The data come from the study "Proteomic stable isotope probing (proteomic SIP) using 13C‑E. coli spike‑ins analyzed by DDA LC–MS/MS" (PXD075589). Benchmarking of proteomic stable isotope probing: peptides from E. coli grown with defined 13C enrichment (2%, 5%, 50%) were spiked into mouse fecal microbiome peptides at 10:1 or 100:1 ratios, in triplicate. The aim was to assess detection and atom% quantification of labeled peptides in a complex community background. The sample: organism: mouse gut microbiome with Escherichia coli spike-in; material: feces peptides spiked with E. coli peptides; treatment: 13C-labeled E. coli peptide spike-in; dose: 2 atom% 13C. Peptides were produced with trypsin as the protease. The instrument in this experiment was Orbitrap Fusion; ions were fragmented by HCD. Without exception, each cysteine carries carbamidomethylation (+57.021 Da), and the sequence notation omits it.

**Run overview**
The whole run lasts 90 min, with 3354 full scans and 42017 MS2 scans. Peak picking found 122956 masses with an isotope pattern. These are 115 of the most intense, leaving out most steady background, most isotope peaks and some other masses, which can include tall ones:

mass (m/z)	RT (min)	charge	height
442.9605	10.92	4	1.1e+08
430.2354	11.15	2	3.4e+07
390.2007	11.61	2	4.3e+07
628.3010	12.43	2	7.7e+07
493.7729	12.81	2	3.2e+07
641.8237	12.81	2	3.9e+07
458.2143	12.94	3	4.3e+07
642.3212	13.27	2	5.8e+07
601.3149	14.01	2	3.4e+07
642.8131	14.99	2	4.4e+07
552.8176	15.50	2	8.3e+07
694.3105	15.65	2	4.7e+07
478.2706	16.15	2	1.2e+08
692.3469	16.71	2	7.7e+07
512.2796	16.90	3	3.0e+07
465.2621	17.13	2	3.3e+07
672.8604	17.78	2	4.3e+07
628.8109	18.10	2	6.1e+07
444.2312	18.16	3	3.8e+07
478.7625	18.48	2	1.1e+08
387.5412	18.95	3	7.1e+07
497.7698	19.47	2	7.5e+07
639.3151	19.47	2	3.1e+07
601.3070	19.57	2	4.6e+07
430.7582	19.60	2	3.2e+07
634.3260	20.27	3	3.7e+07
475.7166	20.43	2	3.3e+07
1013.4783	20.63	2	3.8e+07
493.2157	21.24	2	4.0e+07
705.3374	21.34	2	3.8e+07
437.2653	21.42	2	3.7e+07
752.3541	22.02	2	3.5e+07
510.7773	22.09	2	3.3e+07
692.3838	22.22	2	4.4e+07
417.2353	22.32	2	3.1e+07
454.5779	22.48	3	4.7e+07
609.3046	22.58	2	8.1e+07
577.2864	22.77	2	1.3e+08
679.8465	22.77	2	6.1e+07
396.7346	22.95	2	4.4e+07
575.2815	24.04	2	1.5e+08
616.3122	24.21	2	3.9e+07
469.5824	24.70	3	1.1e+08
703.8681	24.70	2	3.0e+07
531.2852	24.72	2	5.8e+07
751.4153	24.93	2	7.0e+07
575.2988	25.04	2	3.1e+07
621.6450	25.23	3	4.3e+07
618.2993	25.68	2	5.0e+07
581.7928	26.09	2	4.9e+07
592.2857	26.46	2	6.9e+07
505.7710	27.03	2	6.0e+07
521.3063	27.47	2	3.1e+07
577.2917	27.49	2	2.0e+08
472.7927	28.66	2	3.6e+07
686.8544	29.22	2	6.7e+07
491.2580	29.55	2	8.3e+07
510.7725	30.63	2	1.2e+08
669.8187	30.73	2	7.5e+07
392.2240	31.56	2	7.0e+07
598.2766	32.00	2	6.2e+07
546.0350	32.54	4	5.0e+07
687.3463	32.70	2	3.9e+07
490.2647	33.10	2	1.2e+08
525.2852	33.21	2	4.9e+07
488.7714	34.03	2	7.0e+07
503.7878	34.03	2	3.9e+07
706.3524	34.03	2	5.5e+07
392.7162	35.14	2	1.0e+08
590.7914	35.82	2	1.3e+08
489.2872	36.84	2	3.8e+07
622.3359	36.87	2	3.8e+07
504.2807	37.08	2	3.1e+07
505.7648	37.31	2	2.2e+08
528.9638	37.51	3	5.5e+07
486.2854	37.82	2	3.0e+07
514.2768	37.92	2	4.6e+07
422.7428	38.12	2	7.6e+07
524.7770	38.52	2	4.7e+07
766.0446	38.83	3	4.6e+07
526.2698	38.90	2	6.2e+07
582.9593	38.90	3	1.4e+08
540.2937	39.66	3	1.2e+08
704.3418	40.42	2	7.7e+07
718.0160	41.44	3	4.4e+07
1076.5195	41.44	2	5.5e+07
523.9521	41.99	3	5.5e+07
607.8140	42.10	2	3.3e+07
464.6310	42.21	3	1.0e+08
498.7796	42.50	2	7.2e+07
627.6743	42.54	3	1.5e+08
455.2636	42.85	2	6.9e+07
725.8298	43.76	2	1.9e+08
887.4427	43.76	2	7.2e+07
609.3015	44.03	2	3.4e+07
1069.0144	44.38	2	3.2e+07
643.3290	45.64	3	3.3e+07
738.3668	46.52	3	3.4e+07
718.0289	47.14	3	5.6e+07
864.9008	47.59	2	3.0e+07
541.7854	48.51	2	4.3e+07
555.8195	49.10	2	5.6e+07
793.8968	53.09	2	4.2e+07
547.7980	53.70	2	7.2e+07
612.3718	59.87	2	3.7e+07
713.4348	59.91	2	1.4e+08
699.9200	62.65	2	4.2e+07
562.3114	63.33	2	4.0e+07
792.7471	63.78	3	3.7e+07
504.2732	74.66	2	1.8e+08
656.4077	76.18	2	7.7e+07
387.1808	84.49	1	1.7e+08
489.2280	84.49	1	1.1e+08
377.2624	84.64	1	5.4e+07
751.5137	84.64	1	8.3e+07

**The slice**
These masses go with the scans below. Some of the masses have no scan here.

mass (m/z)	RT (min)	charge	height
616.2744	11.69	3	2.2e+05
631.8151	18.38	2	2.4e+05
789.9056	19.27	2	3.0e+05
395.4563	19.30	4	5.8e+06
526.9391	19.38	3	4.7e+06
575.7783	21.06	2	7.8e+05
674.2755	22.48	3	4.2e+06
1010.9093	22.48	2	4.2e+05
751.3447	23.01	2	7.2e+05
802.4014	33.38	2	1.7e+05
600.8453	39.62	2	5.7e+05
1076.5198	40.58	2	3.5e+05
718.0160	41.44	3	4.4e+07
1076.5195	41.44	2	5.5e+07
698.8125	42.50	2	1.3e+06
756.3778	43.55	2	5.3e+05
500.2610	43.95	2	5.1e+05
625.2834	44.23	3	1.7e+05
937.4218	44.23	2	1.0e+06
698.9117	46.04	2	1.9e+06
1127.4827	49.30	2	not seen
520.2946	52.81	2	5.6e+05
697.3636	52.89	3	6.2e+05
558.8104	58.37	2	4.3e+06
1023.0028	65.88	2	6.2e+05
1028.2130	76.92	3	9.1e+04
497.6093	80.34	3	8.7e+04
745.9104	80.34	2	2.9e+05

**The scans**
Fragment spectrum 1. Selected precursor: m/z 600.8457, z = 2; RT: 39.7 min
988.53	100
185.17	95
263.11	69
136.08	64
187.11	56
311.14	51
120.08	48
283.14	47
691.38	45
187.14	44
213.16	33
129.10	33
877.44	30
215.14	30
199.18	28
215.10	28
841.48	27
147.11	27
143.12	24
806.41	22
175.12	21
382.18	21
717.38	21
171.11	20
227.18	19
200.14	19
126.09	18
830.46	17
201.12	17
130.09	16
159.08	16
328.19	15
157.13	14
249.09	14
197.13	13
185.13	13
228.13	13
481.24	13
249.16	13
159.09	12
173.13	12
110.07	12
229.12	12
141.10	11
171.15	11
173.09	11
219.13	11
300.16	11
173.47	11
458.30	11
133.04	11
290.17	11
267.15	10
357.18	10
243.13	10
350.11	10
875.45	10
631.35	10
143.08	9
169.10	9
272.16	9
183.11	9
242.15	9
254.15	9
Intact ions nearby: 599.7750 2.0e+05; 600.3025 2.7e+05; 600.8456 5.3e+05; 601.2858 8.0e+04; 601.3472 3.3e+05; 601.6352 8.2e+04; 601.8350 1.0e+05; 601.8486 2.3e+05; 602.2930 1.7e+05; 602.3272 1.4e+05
Matched peaks: y1 at 147.11, y6 at 717.38, y7 at 830.46, y9 at 988.53, b2 at 213.16, y1-H2O at 129.10, y1-NH3 at 130.09, a2 at 185.17, int. GTI-H2O at 254.15, int. GTI at 272.16
Sequence: LVGTIEQAIEK - fairly high, 90%

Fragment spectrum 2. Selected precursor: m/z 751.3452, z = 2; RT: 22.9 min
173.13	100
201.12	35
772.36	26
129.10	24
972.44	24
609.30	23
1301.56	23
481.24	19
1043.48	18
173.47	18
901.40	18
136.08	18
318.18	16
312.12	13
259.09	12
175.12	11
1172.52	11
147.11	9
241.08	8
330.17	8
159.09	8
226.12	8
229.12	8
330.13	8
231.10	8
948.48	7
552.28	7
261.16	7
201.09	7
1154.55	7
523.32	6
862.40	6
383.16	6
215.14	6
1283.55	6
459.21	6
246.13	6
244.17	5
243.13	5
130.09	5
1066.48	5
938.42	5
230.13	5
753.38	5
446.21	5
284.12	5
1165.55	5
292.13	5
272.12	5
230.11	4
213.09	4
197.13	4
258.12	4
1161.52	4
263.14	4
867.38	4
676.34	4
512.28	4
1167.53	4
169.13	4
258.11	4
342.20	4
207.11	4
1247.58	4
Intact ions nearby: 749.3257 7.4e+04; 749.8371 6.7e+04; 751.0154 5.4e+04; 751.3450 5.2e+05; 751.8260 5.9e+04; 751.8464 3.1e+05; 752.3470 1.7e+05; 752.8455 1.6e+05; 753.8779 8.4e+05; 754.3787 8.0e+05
Matched peaks: y1 at 147.11, y2 at 261.16, y3 at 318.18, y4 at 481.24, y5 at 552.28, y6 at 609.30, y7 at 772.36, y8 at 901.40, y9 at 972.44, y10 at 1043.48, y11 at 1172.52, y12 at 1301.56, b2 at 201.12, b3 at 330.17, b4 at 459.21, y1-H2O at 129.10, y1-NH3 at 130.09, y12-H2O at 1283.55, a2 at 173.13, int. EA at 201.09, int. VE at 229.12, int. EE-CO at 231.10, int. EE-H2O at 241.08, int. EE at 259.09, int. EAA at 272.12, int. YGA at 292.13, int. EEA-H2O at 312.12, int. EEA at 330.13, immonium Y at 136.08
Sequence: TVEEAAEYGAYGNK - high, 99%

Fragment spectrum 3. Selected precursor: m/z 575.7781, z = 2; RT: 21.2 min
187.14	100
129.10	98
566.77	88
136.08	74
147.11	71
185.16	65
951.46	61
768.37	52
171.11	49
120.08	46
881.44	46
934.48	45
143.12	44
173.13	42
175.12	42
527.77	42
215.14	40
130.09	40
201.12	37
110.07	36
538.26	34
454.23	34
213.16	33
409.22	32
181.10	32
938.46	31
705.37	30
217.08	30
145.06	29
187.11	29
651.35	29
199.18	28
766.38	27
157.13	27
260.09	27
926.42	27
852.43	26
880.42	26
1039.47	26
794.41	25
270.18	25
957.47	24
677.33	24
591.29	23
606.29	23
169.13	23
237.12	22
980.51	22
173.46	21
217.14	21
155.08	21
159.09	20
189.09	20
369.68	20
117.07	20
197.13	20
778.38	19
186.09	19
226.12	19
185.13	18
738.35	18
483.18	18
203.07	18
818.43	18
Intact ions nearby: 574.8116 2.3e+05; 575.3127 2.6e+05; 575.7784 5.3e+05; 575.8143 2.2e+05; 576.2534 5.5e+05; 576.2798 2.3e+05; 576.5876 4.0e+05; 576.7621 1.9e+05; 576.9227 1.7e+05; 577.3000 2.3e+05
Matched peaks: y1 at 175.12, y3 at 409.22, y4 at 538.26, y5 at 651.35, y6 at 766.38, y7 at 880.42, y8 at 951.46, b5-NH3 at 483.18, prec-H2O++ at 566.77, immonium F at 120.08
Sequence: QAANDLEFSR - high, 99%

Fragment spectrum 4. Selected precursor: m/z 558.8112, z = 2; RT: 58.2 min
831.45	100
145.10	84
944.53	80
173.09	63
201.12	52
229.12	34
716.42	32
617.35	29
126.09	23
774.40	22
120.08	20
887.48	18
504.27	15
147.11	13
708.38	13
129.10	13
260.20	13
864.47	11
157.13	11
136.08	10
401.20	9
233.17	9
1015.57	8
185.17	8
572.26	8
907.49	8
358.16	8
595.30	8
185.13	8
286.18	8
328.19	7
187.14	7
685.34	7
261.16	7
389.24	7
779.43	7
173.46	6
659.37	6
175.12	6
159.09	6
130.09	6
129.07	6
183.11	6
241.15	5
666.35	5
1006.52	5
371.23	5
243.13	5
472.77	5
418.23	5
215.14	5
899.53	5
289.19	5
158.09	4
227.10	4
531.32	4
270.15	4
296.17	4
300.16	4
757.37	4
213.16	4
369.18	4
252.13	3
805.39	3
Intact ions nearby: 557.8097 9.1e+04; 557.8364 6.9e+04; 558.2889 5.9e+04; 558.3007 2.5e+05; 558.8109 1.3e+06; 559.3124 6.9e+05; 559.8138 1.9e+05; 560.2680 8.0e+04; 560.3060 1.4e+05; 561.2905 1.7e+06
Matched peaks: none
Sequence: no confident match

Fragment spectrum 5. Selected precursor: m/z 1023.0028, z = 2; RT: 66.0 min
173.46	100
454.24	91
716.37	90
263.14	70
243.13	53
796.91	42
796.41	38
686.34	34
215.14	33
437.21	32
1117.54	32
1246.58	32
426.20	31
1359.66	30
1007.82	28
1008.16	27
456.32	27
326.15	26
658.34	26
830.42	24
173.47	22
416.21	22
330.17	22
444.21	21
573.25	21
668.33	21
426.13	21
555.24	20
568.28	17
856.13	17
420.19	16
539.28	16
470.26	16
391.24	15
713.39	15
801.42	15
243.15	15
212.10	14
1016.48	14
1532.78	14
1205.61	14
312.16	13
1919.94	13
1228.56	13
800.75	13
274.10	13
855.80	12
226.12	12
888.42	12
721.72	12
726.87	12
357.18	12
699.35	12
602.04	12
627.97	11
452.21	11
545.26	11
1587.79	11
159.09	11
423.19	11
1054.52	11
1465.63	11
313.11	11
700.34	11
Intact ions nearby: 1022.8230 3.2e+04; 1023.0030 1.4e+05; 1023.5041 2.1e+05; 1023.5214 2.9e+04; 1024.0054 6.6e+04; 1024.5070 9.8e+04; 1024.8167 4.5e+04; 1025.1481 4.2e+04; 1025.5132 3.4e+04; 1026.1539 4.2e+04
Matched peaks: y2 at 263.14, y3 at 391.24, y6 at 716.37, y7 at 830.42, y9 at 1117.54, y10 at 1246.58, y11 at 1359.66, b2 at 243.13, b3 at 330.17, b6 at 573.25, b7 at 686.34, y6-NH3 at 699.35, y10-H2O at 1228.56, b3-H2O at 312.16, b6-H2O at 555.24, b7-H2O at 668.33, a2 at 215.14, a6 at 545.26, a7 at 658.34, int. SEG at 274.10, int. NPN at 326.15, int. EGGL at 357.18, int. PNNK at 454.24, immonium W at 159.09
Sequence: IESEGGLIETWNPNNKPF - high, 99%

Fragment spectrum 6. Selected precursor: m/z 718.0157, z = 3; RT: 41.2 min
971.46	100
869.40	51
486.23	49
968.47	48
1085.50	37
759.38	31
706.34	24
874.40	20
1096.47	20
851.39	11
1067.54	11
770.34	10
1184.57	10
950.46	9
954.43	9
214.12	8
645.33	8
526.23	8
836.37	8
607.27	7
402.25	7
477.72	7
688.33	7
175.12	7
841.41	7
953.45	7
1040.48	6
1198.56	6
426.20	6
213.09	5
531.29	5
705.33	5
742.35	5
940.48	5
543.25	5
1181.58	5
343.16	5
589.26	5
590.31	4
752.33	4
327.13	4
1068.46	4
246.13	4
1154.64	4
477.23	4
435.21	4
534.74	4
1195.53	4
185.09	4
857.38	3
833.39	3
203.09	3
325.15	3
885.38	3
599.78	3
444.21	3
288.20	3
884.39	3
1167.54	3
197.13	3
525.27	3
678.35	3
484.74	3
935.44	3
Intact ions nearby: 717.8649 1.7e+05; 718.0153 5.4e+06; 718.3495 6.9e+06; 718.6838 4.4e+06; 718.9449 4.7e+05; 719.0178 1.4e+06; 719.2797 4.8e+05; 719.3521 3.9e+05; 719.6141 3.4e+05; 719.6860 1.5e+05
Matched peaks: y1 at 175.12, y2 at 288.20, y3 at 402.25, y4 at 531.29, y5 at 645.33, y6 at 759.38, y7 at 874.40, y8 at 971.46, y8++ at 486.23, y9 at 1085.50, y9++ at 543.25, y10 at 1184.57, b2 at 197.13, b7 at 706.34, b8 at 869.40, b9 at 968.47, b10 at 1067.54, b11 at 1181.58, y6-NH3 at 742.35, y7-NH3 at 857.38, y8-H2O at 953.45, y8-NH3 at 954.43, y8-H2O++ at 477.23, y8-NH3++ at 477.72, y9-NH3 at 1068.46, y9-NH3++ at 534.74, y10-NH3 at 1167.54, b6-H2O at 525.27, b7-H2O at 688.33, b8-H2O at 851.39, b9-H2O at 950.46, a7 at 678.35, a8 at 841.41, a9 at 940.48, int. PS at 185.09, int. PD at 213.09, int. VN at 214.12, int. NPD at 327.13, int. PSGT at 343.16, int. YYV at 426.20, int. PSGTT at 444.21, int. PSGTTY at 607.27
Sequence: VPSGTTYYVVNPDNNENLR - high, 98%

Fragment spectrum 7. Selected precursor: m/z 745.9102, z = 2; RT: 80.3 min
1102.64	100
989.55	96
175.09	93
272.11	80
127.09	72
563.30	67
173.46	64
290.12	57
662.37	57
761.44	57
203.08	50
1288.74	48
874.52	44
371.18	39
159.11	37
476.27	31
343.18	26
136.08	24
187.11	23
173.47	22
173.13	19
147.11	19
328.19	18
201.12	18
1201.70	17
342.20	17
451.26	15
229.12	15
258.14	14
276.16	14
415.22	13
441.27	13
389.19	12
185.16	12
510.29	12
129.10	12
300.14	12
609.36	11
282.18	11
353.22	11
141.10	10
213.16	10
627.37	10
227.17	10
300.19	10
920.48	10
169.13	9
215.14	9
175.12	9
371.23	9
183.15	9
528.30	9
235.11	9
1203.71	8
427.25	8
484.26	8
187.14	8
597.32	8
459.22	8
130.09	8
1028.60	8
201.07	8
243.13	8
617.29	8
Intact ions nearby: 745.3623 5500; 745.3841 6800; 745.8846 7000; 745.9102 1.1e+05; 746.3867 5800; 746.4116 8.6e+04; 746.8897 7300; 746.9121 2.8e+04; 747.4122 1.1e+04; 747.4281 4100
Matched peaks: y1 at 147.11, y2 at 276.16, y4 at 476.27, y5 at 563.30, y6 at 662.37, y7 at 761.44, y8 at 874.52, y9 at 989.55, y10 at 1102.64, y11 at 1201.70, y12 at 1288.74, b2 at 203.08, b3 at 290.12, b4 at 389.19, b6 at 617.29, y1-H2O at 129.10, y1-NH3 at 130.09, y2-H2O at 258.14, y3-H2O at 371.23, b3-H2O at 272.11, b4-H2O at 371.18, b5-H2O at 484.26, a2 at 175.09, int. SV-CO at 159.11, int. SL-CO at 173.13, int. VL-CO at 185.16, int. SV at 187.11, int. SL at 201.12, int. VL at 213.16, int. LE-CO at 215.14, int. LD at 229.12, int. LE at 243.13, int. SVL-H2O at 282.18, int. SVL at 300.19, int. VLD at 328.19, int. LDL at 342.20, int. SVLD at 415.22, int. DLVV at 427.25, int. VLDL at 441.27
Sequence: AMSVLDLVVSSLEK - high, 99%

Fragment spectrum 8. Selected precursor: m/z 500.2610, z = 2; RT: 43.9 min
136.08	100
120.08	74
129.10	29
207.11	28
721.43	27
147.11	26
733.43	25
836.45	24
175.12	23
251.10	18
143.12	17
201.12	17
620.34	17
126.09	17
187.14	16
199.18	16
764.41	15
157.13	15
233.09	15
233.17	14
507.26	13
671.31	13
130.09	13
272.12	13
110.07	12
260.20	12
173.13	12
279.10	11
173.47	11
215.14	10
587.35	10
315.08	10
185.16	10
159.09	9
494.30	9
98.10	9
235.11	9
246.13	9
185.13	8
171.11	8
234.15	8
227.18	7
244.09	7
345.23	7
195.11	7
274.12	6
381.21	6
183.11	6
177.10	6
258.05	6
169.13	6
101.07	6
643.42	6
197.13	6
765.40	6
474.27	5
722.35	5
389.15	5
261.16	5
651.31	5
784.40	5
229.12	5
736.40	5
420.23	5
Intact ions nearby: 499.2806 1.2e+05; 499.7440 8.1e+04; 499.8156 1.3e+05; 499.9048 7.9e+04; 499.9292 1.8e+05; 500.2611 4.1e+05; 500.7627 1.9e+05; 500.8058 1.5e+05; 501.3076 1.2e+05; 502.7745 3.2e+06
Matched peaks: y1 at 147.11, y2 at 260.20, y4 at 494.30, y7 at 721.43, y8 at 836.45, b2 at 279.10, y1-H2O at 129.10, y1-NH3 at 130.09, a2 at 251.10, immonium F at 120.08, immonium Y at 136.08
Sequence: YDGGISFLK - high, 98%

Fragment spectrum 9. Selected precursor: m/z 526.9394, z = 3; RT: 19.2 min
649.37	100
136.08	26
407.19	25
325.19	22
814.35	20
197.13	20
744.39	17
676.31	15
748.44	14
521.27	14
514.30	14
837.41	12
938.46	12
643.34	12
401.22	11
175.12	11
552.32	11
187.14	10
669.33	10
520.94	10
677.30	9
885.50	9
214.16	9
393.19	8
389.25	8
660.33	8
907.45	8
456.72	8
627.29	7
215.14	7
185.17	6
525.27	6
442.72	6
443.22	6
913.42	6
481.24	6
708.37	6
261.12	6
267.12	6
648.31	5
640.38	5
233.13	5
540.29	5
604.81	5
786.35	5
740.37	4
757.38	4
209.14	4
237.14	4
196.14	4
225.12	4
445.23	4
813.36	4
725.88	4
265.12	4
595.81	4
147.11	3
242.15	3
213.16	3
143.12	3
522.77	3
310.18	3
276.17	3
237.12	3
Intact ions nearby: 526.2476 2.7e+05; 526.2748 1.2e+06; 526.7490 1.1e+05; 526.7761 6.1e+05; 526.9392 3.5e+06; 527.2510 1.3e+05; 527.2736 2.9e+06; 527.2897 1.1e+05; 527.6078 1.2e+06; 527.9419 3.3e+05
Matched peaks: y1 at 175.12, y2 at 276.17, y3 at 389.25, y4 at 552.32, y5 at 649.37, y5++ at 325.19, y6 at 748.44, y7 at 885.50, y9++ at 540.29, y10++ at 604.81, y11++ at 669.33, y12++ at 725.88, b2 at 242.15, y10-H2O++ at 595.81, y11-H2O++ at 660.33, b2-NH3 at 225.12, b6-H2O at 676.31, b7-H2O at 813.36, b7-NH3 at 814.35, b7-H2O++ at 407.19, b8-NH3 at 913.42, b8-H2O++ at 456.72, a2 at 214.16, prec-H2O+++ at 520.94, prec-NH3+++ at 521.27, int. IT-CO at 187.14, int. VP at 197.13, int. HV-CO at 209.14, int. IT at 215.14, int. PY-CO at 233.13, int. HV at 237.14, int. PY at 261.12, immonium Y at 136.08
Sequence: QLEEGHHVPYITR - high, 99%

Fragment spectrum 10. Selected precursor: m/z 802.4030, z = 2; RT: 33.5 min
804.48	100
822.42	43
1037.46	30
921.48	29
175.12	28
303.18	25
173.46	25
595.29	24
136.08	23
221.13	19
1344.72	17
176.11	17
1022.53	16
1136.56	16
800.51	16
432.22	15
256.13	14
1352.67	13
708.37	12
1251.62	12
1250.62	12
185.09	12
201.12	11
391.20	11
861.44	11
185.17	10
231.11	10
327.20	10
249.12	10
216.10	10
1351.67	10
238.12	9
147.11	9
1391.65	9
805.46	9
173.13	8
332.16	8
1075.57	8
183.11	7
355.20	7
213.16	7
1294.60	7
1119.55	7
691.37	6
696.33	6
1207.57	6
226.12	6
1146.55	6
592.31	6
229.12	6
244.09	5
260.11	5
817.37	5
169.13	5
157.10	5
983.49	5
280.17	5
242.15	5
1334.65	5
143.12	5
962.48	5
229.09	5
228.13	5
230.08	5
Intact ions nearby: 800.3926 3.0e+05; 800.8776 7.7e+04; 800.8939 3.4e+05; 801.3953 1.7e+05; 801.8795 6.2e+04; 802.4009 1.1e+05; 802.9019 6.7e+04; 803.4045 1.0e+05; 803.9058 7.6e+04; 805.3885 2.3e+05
Matched peaks: y1 at 175.12, y7 at 817.37, y9 at 1037.46, y11 at 1207.57, y12 at 1294.60, y13 at 1391.65, y13++ at 696.33, b2 at 213.16, y11-H2O++ at 595.29, a2 at 185.17, immonium Y at 136.08
Sequence: VIPSAVGYETEEGPR - high, 99%

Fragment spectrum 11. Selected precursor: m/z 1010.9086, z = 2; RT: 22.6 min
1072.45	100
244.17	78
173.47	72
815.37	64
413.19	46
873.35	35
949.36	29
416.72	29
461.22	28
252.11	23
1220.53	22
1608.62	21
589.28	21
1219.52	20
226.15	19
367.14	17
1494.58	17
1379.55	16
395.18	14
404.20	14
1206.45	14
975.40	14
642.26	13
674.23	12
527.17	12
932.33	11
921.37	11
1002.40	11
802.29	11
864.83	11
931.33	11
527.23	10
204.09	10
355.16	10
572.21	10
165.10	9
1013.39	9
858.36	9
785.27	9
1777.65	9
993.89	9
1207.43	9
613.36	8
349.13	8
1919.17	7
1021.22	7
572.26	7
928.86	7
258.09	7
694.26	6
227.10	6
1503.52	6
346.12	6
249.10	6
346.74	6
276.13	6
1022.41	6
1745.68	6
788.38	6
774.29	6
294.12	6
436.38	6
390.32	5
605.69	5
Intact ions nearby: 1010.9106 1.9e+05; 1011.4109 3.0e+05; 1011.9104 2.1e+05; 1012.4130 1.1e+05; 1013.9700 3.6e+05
Matched peaks: y2 at 244.17, y3 at 404.20, y4 at 461.22, y5 at 589.28, y7 at 815.37, y8 at 975.40, y9 at 1072.45, y10 at 1219.52, y11 at 1379.55, y12 at 1494.58, y13 at 1608.62, y14 at 1745.68, y14++ at 873.35, b2 at 276.13, b3 at 413.19, b4 at 527.23, b5 at 642.26, b6 at 802.29, b7 at 949.36, b9 at 1206.45, b14 at 1777.65, y2-H2O at 226.15, y5-NH3 at 572.26, y14-NH3++ at 864.83, b3-H2O at 395.18, b6-NH3 at 785.27, b7-NH3 at 932.33, a6 at 774.29, a7 at 921.37, prec-NH3++ at 1002.40, int. PE at 227.10, int. HN at 252.11, int. PC at 258.09, int. QGC at 346.12, int. PEQ at 355.16, int. HND at 367.14, int. HNDC at 527.17, int. PEQGC at 572.21, y10 13C at 1220.53
Sequence: FQHNDCFPCPEQGCPK - high, 99%

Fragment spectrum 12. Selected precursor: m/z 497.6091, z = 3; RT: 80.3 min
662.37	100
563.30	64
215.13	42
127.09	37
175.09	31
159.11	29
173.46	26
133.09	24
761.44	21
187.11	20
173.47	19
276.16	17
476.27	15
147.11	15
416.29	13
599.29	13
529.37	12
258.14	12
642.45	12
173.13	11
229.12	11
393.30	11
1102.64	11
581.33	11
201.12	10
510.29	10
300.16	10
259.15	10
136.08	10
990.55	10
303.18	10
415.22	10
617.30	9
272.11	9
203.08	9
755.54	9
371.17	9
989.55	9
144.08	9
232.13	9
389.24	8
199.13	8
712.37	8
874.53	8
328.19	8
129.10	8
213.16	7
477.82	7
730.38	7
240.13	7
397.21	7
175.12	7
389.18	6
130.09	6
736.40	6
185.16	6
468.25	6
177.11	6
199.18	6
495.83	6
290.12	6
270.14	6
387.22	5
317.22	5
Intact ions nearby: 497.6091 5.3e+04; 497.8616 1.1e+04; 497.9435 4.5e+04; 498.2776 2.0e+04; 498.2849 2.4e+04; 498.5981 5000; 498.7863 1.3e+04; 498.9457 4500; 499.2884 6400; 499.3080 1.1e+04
Same neutral mass as scan 7, in a different charge state and at about the same time. The peaks in common include that scan's y2, y4, y5, y6, y7, y8, y9 and y10.
Matched peaks: y1 at 147.11, y2 at 276.16, y3 at 389.24, y4 at 476.27, y5 at 563.30, y6 at 662.37, y7 at 761.44, y8 at 874.53, y9 at 989.55, y10 at 1102.64, b2 at 203.08, b3 at 290.12, b4 at 389.18, b6 at 617.30, b7 at 730.38, y1-H2O at 129.10, y1-NH3 at 130.09, y2-H2O at 258.14, b3-H2O at 272.11, b4-H2O at 371.17, b6-H2O at 599.29, b7-H2O at 712.37, a2 at 175.09, int. SV-CO at 159.11, int. SL-CO at 173.13, int. VL-CO at 185.16, int. SV at 187.11, int. SL at 201.12, int. VL at 213.16, int. LD at 229.12, int. VLD at 328.19, int. VSSL at 387.22, int. SVLD at 415.22, y9 13C at 990.55
Sequence: AMSVLDLVVSSLEK - high, 99%

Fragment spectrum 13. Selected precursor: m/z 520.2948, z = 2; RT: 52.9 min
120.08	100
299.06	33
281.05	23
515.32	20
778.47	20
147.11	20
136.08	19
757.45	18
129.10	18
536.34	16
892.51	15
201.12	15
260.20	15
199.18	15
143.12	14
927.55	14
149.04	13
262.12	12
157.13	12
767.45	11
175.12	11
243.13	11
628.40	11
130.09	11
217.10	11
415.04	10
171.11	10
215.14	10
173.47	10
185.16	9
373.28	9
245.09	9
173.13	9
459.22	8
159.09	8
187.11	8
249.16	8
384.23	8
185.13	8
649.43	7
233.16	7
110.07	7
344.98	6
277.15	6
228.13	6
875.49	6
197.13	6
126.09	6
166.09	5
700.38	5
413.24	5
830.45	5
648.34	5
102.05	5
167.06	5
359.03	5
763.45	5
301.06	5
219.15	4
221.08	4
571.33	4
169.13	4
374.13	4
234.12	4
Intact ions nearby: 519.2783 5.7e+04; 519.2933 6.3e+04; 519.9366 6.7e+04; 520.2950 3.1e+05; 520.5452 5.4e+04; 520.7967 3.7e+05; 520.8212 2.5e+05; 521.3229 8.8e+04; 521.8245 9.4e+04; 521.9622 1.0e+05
Matched peaks: y1 at 147.11, y2 at 260.20, y3 at 373.28, y4 at 536.34, y5 at 649.43, y6 at 778.47, y7 at 892.51, b2 at 262.12, y1-H2O at 129.10, y1-NH3 at 130.09, y7-NH3 at 875.49, b2-NH3 at 245.09, b3-NH3 at 374.13, a2 at 234.12, immonium E at 102.05, immonium F at 120.08, immonium Y at 136.08
Sequence: FNEIYLLK - high, 99%

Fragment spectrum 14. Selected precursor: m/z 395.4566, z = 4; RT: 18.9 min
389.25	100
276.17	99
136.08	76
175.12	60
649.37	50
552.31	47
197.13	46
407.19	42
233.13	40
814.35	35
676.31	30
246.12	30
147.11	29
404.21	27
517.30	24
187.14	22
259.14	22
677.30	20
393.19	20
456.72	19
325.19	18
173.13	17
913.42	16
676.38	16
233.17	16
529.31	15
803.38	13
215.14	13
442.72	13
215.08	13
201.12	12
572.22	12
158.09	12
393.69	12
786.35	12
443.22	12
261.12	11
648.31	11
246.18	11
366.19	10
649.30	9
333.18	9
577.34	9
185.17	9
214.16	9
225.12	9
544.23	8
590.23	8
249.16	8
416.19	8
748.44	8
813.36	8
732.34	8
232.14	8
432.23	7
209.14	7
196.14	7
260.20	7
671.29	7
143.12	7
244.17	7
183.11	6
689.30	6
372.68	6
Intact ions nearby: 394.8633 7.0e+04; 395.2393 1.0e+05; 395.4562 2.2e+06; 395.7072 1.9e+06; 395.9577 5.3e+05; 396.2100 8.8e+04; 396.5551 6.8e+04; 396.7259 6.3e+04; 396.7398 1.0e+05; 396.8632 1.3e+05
Same neutral mass as scan 9, in a different charge state and at about the same time. Recurring here: that scan's y1, y2, y3, y4, y5, y5++ and y6.
Matched peaks: y1 at 175.12, y2 at 276.17, y3 at 389.25, y4 at 552.31, y5 at 649.37, y5++ at 325.19, y6 at 748.44, b7++ at 416.19, y1-NH3 at 158.09, y2-NH3 at 259.14, b2-NH3 at 225.12, b6-H2O at 676.31, b7-H2O at 813.36, b7-NH3 at 814.35, b7-H2O++ at 407.19, b8-NH3 at 913.42, b8-H2O++ at 456.72, a2 at 214.16, int. IT-CO at 187.14, int. VP at 197.13, int. IT at 215.14, int. PY-CO at 233.13, int. PY at 261.12, immonium Y at 136.08
Sequence: QLEEGHHVPYITR - high, 99%

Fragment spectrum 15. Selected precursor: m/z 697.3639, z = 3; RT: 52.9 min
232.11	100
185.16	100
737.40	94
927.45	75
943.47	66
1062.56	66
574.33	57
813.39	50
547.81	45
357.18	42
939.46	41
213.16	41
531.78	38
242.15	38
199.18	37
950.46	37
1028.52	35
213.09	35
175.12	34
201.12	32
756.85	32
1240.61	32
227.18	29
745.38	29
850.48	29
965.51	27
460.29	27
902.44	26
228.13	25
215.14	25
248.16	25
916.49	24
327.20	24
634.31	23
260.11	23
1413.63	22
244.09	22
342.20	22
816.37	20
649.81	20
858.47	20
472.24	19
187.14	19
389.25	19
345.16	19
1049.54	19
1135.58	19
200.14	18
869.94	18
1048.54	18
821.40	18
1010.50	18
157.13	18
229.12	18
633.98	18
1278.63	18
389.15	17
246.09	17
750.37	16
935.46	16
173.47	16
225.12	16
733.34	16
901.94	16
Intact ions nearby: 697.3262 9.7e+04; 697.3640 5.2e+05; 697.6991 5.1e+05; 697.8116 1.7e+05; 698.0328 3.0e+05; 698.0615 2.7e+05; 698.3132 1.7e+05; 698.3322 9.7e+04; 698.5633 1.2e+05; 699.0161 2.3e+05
Matched peaks: y1 at 175.12, y3 at 389.25, y4 at 460.29, y5 at 574.33, y6 at 737.40, y7 at 850.48, y8 at 965.51, y9 at 1062.56, y9++ at 531.78, y11 at 1278.63, y16++ at 939.46, b2 at 213.16, b3 at 327.20, b9 at 1028.52, b11 at 1240.61, b13-NH3++ at 750.37, a2 at 185.16
Sequence: VINLDKESEPDIYNAITR - high, 99%

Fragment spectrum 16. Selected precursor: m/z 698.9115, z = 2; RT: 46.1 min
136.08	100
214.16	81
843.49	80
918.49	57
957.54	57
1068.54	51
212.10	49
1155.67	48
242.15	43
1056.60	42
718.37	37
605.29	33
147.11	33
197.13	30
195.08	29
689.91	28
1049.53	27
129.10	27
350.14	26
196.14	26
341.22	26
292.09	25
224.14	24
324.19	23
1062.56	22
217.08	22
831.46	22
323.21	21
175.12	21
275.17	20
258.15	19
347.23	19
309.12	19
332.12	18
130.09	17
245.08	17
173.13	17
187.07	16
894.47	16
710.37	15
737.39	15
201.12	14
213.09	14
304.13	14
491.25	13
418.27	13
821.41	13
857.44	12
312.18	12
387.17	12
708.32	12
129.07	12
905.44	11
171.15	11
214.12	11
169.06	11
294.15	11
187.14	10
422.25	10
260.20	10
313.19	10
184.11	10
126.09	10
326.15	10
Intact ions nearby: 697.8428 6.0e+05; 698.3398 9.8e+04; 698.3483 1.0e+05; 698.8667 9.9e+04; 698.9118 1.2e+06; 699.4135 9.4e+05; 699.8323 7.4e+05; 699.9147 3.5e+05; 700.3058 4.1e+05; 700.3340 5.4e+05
Matched peaks: y1 at 147.11, y2 at 260.20, y3 at 347.23, y4 at 418.27, y8 at 843.49, y8++ at 422.25, y9 at 957.54, y10 at 1056.60, y11 at 1155.67, b2 at 242.15, b3 at 341.22, y1-H2O at 129.10, y1-NH3 at 130.09, b2-H2O at 224.14, b3-H2O at 323.21, b3-NH3 at 324.19, a2 at 214.16, prec-H2O++ at 689.91, int. VVN at 313.19, int. NPN at 326.15
Sequence: QIVVNPNTIASIK - high, 99%
Probably co-isolated: EGYMSLLNTDQK, charge 2, m/z 699.83; its peaks: b2 at 187.07, y2 at 275.17, b3 at 350.14, y4 at 491.25, y5 at 605.29, y6 at 718.37, y7 at 831.46, y8 at 918.49, y9 at 1049.53

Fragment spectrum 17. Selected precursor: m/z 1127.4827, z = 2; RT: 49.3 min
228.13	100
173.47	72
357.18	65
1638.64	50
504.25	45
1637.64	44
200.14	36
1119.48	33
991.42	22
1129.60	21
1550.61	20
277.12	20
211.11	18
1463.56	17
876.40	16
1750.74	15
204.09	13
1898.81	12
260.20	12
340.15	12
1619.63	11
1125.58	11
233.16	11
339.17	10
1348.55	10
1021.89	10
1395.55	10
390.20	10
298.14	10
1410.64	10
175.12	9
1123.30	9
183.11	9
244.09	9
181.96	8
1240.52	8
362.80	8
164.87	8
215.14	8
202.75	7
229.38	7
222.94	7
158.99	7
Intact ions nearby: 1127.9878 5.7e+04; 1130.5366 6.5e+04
Matched peaks: y2 at 260.20, y7 at 876.40, y8 at 991.42, y10 at 1119.48, y12 at 1348.55, y14 at 1550.61, y15 at 1637.64, b2 at 228.13, b3 at 357.18, b4 at 504.25, y15-H2O at 1619.63, b2-NH3 at 211.11, b3-H2O at 339.17, b3-NH3 at 340.15, a2 at 200.14, int. QD at 244.09, int. EF at 277.12, int. LEF at 390.20, y15 13C at 1638.64
Sequence: NLEFISSDNDGADEQDDELK - high, 99%

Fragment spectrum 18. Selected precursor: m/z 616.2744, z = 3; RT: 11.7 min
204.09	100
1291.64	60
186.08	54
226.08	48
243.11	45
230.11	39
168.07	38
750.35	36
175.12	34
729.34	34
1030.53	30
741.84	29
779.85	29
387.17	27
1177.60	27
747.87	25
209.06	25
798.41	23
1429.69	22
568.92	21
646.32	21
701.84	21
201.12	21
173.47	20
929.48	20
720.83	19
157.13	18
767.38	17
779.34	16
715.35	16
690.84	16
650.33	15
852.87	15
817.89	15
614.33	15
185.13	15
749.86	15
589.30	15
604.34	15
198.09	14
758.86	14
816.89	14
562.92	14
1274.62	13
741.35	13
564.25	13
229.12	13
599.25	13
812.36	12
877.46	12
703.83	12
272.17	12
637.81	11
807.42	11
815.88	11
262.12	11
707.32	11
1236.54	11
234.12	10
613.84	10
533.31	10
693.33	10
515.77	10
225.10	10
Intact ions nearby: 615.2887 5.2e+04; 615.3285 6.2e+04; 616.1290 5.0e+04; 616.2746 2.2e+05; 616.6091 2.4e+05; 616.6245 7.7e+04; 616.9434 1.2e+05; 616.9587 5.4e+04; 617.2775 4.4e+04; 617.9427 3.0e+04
Matched peaks: y1 at 175.12, y2 at 272.17, y5 at 650.33, y12++ at 707.32, y14++ at 779.34, y15++ at 852.87, y15+++ at 568.92, b12++ at 599.25
Sequence: AAFGSHADSDHTYNTPR - fairly high, 90%

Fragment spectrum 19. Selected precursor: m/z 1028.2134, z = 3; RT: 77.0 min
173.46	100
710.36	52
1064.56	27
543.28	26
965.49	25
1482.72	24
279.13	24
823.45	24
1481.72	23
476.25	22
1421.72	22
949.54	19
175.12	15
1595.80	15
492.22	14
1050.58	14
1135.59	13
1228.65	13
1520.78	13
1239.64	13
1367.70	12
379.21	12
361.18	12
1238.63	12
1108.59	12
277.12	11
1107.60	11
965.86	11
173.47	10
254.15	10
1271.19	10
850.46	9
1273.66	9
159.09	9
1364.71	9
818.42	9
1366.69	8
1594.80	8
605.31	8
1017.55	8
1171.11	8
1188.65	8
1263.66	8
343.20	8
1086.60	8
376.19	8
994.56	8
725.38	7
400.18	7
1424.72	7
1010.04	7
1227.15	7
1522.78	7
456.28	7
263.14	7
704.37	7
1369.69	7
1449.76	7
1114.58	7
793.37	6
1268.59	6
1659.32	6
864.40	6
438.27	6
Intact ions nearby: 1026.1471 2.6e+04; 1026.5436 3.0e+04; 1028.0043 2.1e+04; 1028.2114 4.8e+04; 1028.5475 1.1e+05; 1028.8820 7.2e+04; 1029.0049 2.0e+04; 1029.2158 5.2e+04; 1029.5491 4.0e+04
Matched peaks: y1 at 175.12, y3 at 361.18, y4 at 492.22, y5 at 605.31, y6 at 704.37, y7 at 818.42, y8 at 965.49, y9 at 1064.56, y10 at 1135.59, y11 at 1263.66, y12 at 1364.71, y13 at 1421.72, y14 at 1520.78, b5 at 543.28, b8 at 850.46, b9 at 949.54, b10 at 1050.58, b14 at 1449.76, b14++ at 725.38, b20++ at 1010.04, y21-NH3++ at 1108.59, b5-H2O++ at 263.14, int. PSSQ at 400.18
Sequence: KDLGEPPLVTPSSQIVGTQAVFNVLMGER - high, 99%

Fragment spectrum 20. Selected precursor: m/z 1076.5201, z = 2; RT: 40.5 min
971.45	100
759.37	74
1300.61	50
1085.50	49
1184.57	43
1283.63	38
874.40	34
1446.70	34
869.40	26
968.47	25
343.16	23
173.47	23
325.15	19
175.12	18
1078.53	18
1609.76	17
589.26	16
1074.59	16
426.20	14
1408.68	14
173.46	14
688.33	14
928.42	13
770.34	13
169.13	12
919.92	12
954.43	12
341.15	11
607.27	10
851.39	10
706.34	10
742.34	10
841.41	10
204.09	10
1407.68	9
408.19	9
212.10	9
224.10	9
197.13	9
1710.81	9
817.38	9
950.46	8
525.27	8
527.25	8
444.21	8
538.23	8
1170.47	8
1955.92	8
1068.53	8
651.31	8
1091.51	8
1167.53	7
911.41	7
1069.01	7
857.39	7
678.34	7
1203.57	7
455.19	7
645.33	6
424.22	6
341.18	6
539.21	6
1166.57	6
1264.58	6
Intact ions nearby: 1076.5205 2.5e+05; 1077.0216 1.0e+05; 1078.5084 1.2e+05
The same neutral mass as scan 6, in a different charge state. Shared peaks include scan 6's b9, y1, y5, y6, y7, y8, y9 and y10.
Matched peaks: y1 at 175.12, y5 at 645.33, y6 at 759.37, y7 at 874.40, y8 at 971.45, y9 at 1085.50, y10 at 1184.57, y11 at 1283.63, y12 at 1446.70, y13 at 1609.76, y14 at 1710.81, y17 at 1955.92, b2 at 197.13, b4 at 341.18, b7 at 706.34, b8 at 869.40, b9 at 968.47, y6-NH3 at 742.34, y8-NH3 at 954.43, y10-NH3 at 1167.53, b5-H2O at 424.22, b6-H2O at 525.27, b7-H2O at 688.33, b8-H2O at 851.39, b9-H2O at 950.46, a2 at 169.13, a7 at 678.34, a8 at 841.41, int. NP at 212.10, int. PSGT at 343.16, int. VNPD at 426.20, int. PSGTT at 444.21, int. TYYV at 527.25, int. PSGTTY at 607.27
Sequence: VPSGTTYYVVNPDNNENLR - high, 99%

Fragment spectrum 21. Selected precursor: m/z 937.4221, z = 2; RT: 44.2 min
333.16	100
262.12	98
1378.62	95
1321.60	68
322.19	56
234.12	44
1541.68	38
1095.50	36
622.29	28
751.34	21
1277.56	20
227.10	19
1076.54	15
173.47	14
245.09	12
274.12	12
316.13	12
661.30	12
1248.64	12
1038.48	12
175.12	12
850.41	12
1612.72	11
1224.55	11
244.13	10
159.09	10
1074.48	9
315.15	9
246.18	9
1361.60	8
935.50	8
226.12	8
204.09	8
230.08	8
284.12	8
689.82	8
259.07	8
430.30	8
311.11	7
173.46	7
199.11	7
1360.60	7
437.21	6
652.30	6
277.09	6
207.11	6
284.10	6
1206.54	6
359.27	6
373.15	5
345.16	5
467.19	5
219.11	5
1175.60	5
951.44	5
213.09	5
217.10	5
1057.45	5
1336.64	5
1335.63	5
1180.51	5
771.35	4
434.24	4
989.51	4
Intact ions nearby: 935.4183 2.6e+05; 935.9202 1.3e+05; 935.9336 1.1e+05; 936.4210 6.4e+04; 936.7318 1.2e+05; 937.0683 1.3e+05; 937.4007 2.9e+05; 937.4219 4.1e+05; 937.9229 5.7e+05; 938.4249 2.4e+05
Matched peaks: y1 at 175.12, y2 at 322.19, y3 at 437.21, y5 at 622.29, y6 at 751.34, y7 at 850.41, y9 at 1038.48, y10 at 1095.50, y11 at 1224.55, y12 at 1321.60, y12++ at 661.30, y13 at 1378.62, y13++ at 689.82, y14 at 1541.68, y14++ at 771.35, y15 at 1612.72, b2 at 262.12, b3 at 333.16, y11-H2O at 1206.54, y12-H2O++ at 652.30, y13-H2O at 1360.60, y13-NH3 at 1361.60, b2-NH3 at 245.09, b3-H2O at 315.15, b3-NH3 at 316.13, a2 at 234.12, int. PE-CO at 199.11, int. FA at 219.11, int. PE at 227.10, int. GPE at 284.12
Sequence: NFAYGPEGTSVEGQDFR - high, 99%

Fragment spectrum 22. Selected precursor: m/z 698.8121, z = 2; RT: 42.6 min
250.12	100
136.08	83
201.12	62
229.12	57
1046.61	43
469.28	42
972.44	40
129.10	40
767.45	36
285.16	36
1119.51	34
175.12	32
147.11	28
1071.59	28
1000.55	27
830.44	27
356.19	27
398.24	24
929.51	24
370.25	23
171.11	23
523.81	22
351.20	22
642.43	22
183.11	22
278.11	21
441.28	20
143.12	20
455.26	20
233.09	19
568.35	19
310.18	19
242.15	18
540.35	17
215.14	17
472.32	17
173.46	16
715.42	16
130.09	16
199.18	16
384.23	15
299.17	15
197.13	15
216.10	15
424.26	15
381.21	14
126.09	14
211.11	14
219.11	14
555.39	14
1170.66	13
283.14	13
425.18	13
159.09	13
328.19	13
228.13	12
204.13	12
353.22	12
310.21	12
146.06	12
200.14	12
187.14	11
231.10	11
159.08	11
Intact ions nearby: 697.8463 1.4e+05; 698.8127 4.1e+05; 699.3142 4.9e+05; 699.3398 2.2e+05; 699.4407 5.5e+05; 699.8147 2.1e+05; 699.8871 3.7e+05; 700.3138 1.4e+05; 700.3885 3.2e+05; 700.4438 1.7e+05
Matched peaks: y1 at 147.11, y2 at 204.13, y3 at 351.20, y9 at 972.44, y10 at 1119.51, b2 at 278.11, b3 at 425.18, y1-H2O at 129.10, y1-NH3 at 130.09, a2 at 250.12, int. GGT at 216.10, immonium Y at 136.08
Sequence: NYFGGTNYEFGK - fairly high, 90%

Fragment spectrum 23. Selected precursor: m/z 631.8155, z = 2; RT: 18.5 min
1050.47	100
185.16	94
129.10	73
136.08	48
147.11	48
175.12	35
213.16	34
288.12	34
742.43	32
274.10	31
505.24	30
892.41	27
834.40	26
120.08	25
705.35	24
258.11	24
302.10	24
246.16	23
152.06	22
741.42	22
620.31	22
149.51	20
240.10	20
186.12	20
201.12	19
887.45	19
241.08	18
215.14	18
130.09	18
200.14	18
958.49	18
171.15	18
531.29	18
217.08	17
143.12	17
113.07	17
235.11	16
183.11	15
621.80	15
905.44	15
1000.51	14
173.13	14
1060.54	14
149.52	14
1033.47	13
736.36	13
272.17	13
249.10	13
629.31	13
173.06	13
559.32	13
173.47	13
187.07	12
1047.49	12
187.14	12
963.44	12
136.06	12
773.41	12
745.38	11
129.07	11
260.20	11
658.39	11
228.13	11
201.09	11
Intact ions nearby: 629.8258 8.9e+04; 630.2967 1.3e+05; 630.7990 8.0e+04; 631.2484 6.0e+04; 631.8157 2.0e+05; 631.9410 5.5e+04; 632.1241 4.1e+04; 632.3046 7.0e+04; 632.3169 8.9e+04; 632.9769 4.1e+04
Matched peaks: y1 at 175.12, y2 at 246.16, y5 at 505.24, y7 at 705.35, y8 at 834.40, y9 at 963.44, y10 at 1050.47, b2 at 213.16, a2 at 185.16, int. SDA at 274.10
Sequence: IVSEESIGSDAR - high, 99%

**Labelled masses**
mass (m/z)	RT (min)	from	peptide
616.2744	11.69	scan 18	AAFGSHADSDHTYNTPR
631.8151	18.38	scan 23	IVSEESIGSDAR
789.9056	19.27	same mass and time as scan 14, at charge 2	QLEEGHHVPYITR
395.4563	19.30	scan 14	QLEEGHHVPYITR
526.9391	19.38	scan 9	QLEEGHHVPYITR
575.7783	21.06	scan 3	QAANDLEFSR
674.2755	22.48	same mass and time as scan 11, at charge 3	FQHNDCFPCPEQGCPK
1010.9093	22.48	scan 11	FQHNDCFPCPEQGCPK
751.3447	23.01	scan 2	TVEEAAEYGAYGNK
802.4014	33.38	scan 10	VIPSAVGYETEEGPR
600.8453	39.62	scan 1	LVGTIEQAIEK
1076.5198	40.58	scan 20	VPSGTTYYVVNPDNNENLR
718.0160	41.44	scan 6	VPSGTTYYVVNPDNNENLR
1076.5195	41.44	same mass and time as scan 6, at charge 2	VPSGTTYYVVNPDNNENLR
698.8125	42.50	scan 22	NYFGGTNYEFGK
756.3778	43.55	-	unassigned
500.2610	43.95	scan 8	YDGGISFLK
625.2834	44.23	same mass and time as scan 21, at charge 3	NFAYGPEGTSVEGQDFR
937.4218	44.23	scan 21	NFAYGPEGTSVEGQDFR
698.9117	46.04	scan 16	QIVVNPNTIASIK
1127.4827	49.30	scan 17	NLEFISSDNDGADEQDDELK
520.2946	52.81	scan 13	FNEIYLLK
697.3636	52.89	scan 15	VINLDKESEPDIYNAITR
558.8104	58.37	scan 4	unassigned
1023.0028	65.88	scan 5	IESEGGLIETWNPNNKPF
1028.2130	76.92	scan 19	KDLGEPPLVTPSSQIVGTQAVFNVLMGER
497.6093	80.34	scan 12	AMSVLDLVVSSLEK
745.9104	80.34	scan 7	AMSVLDLVVSSLEK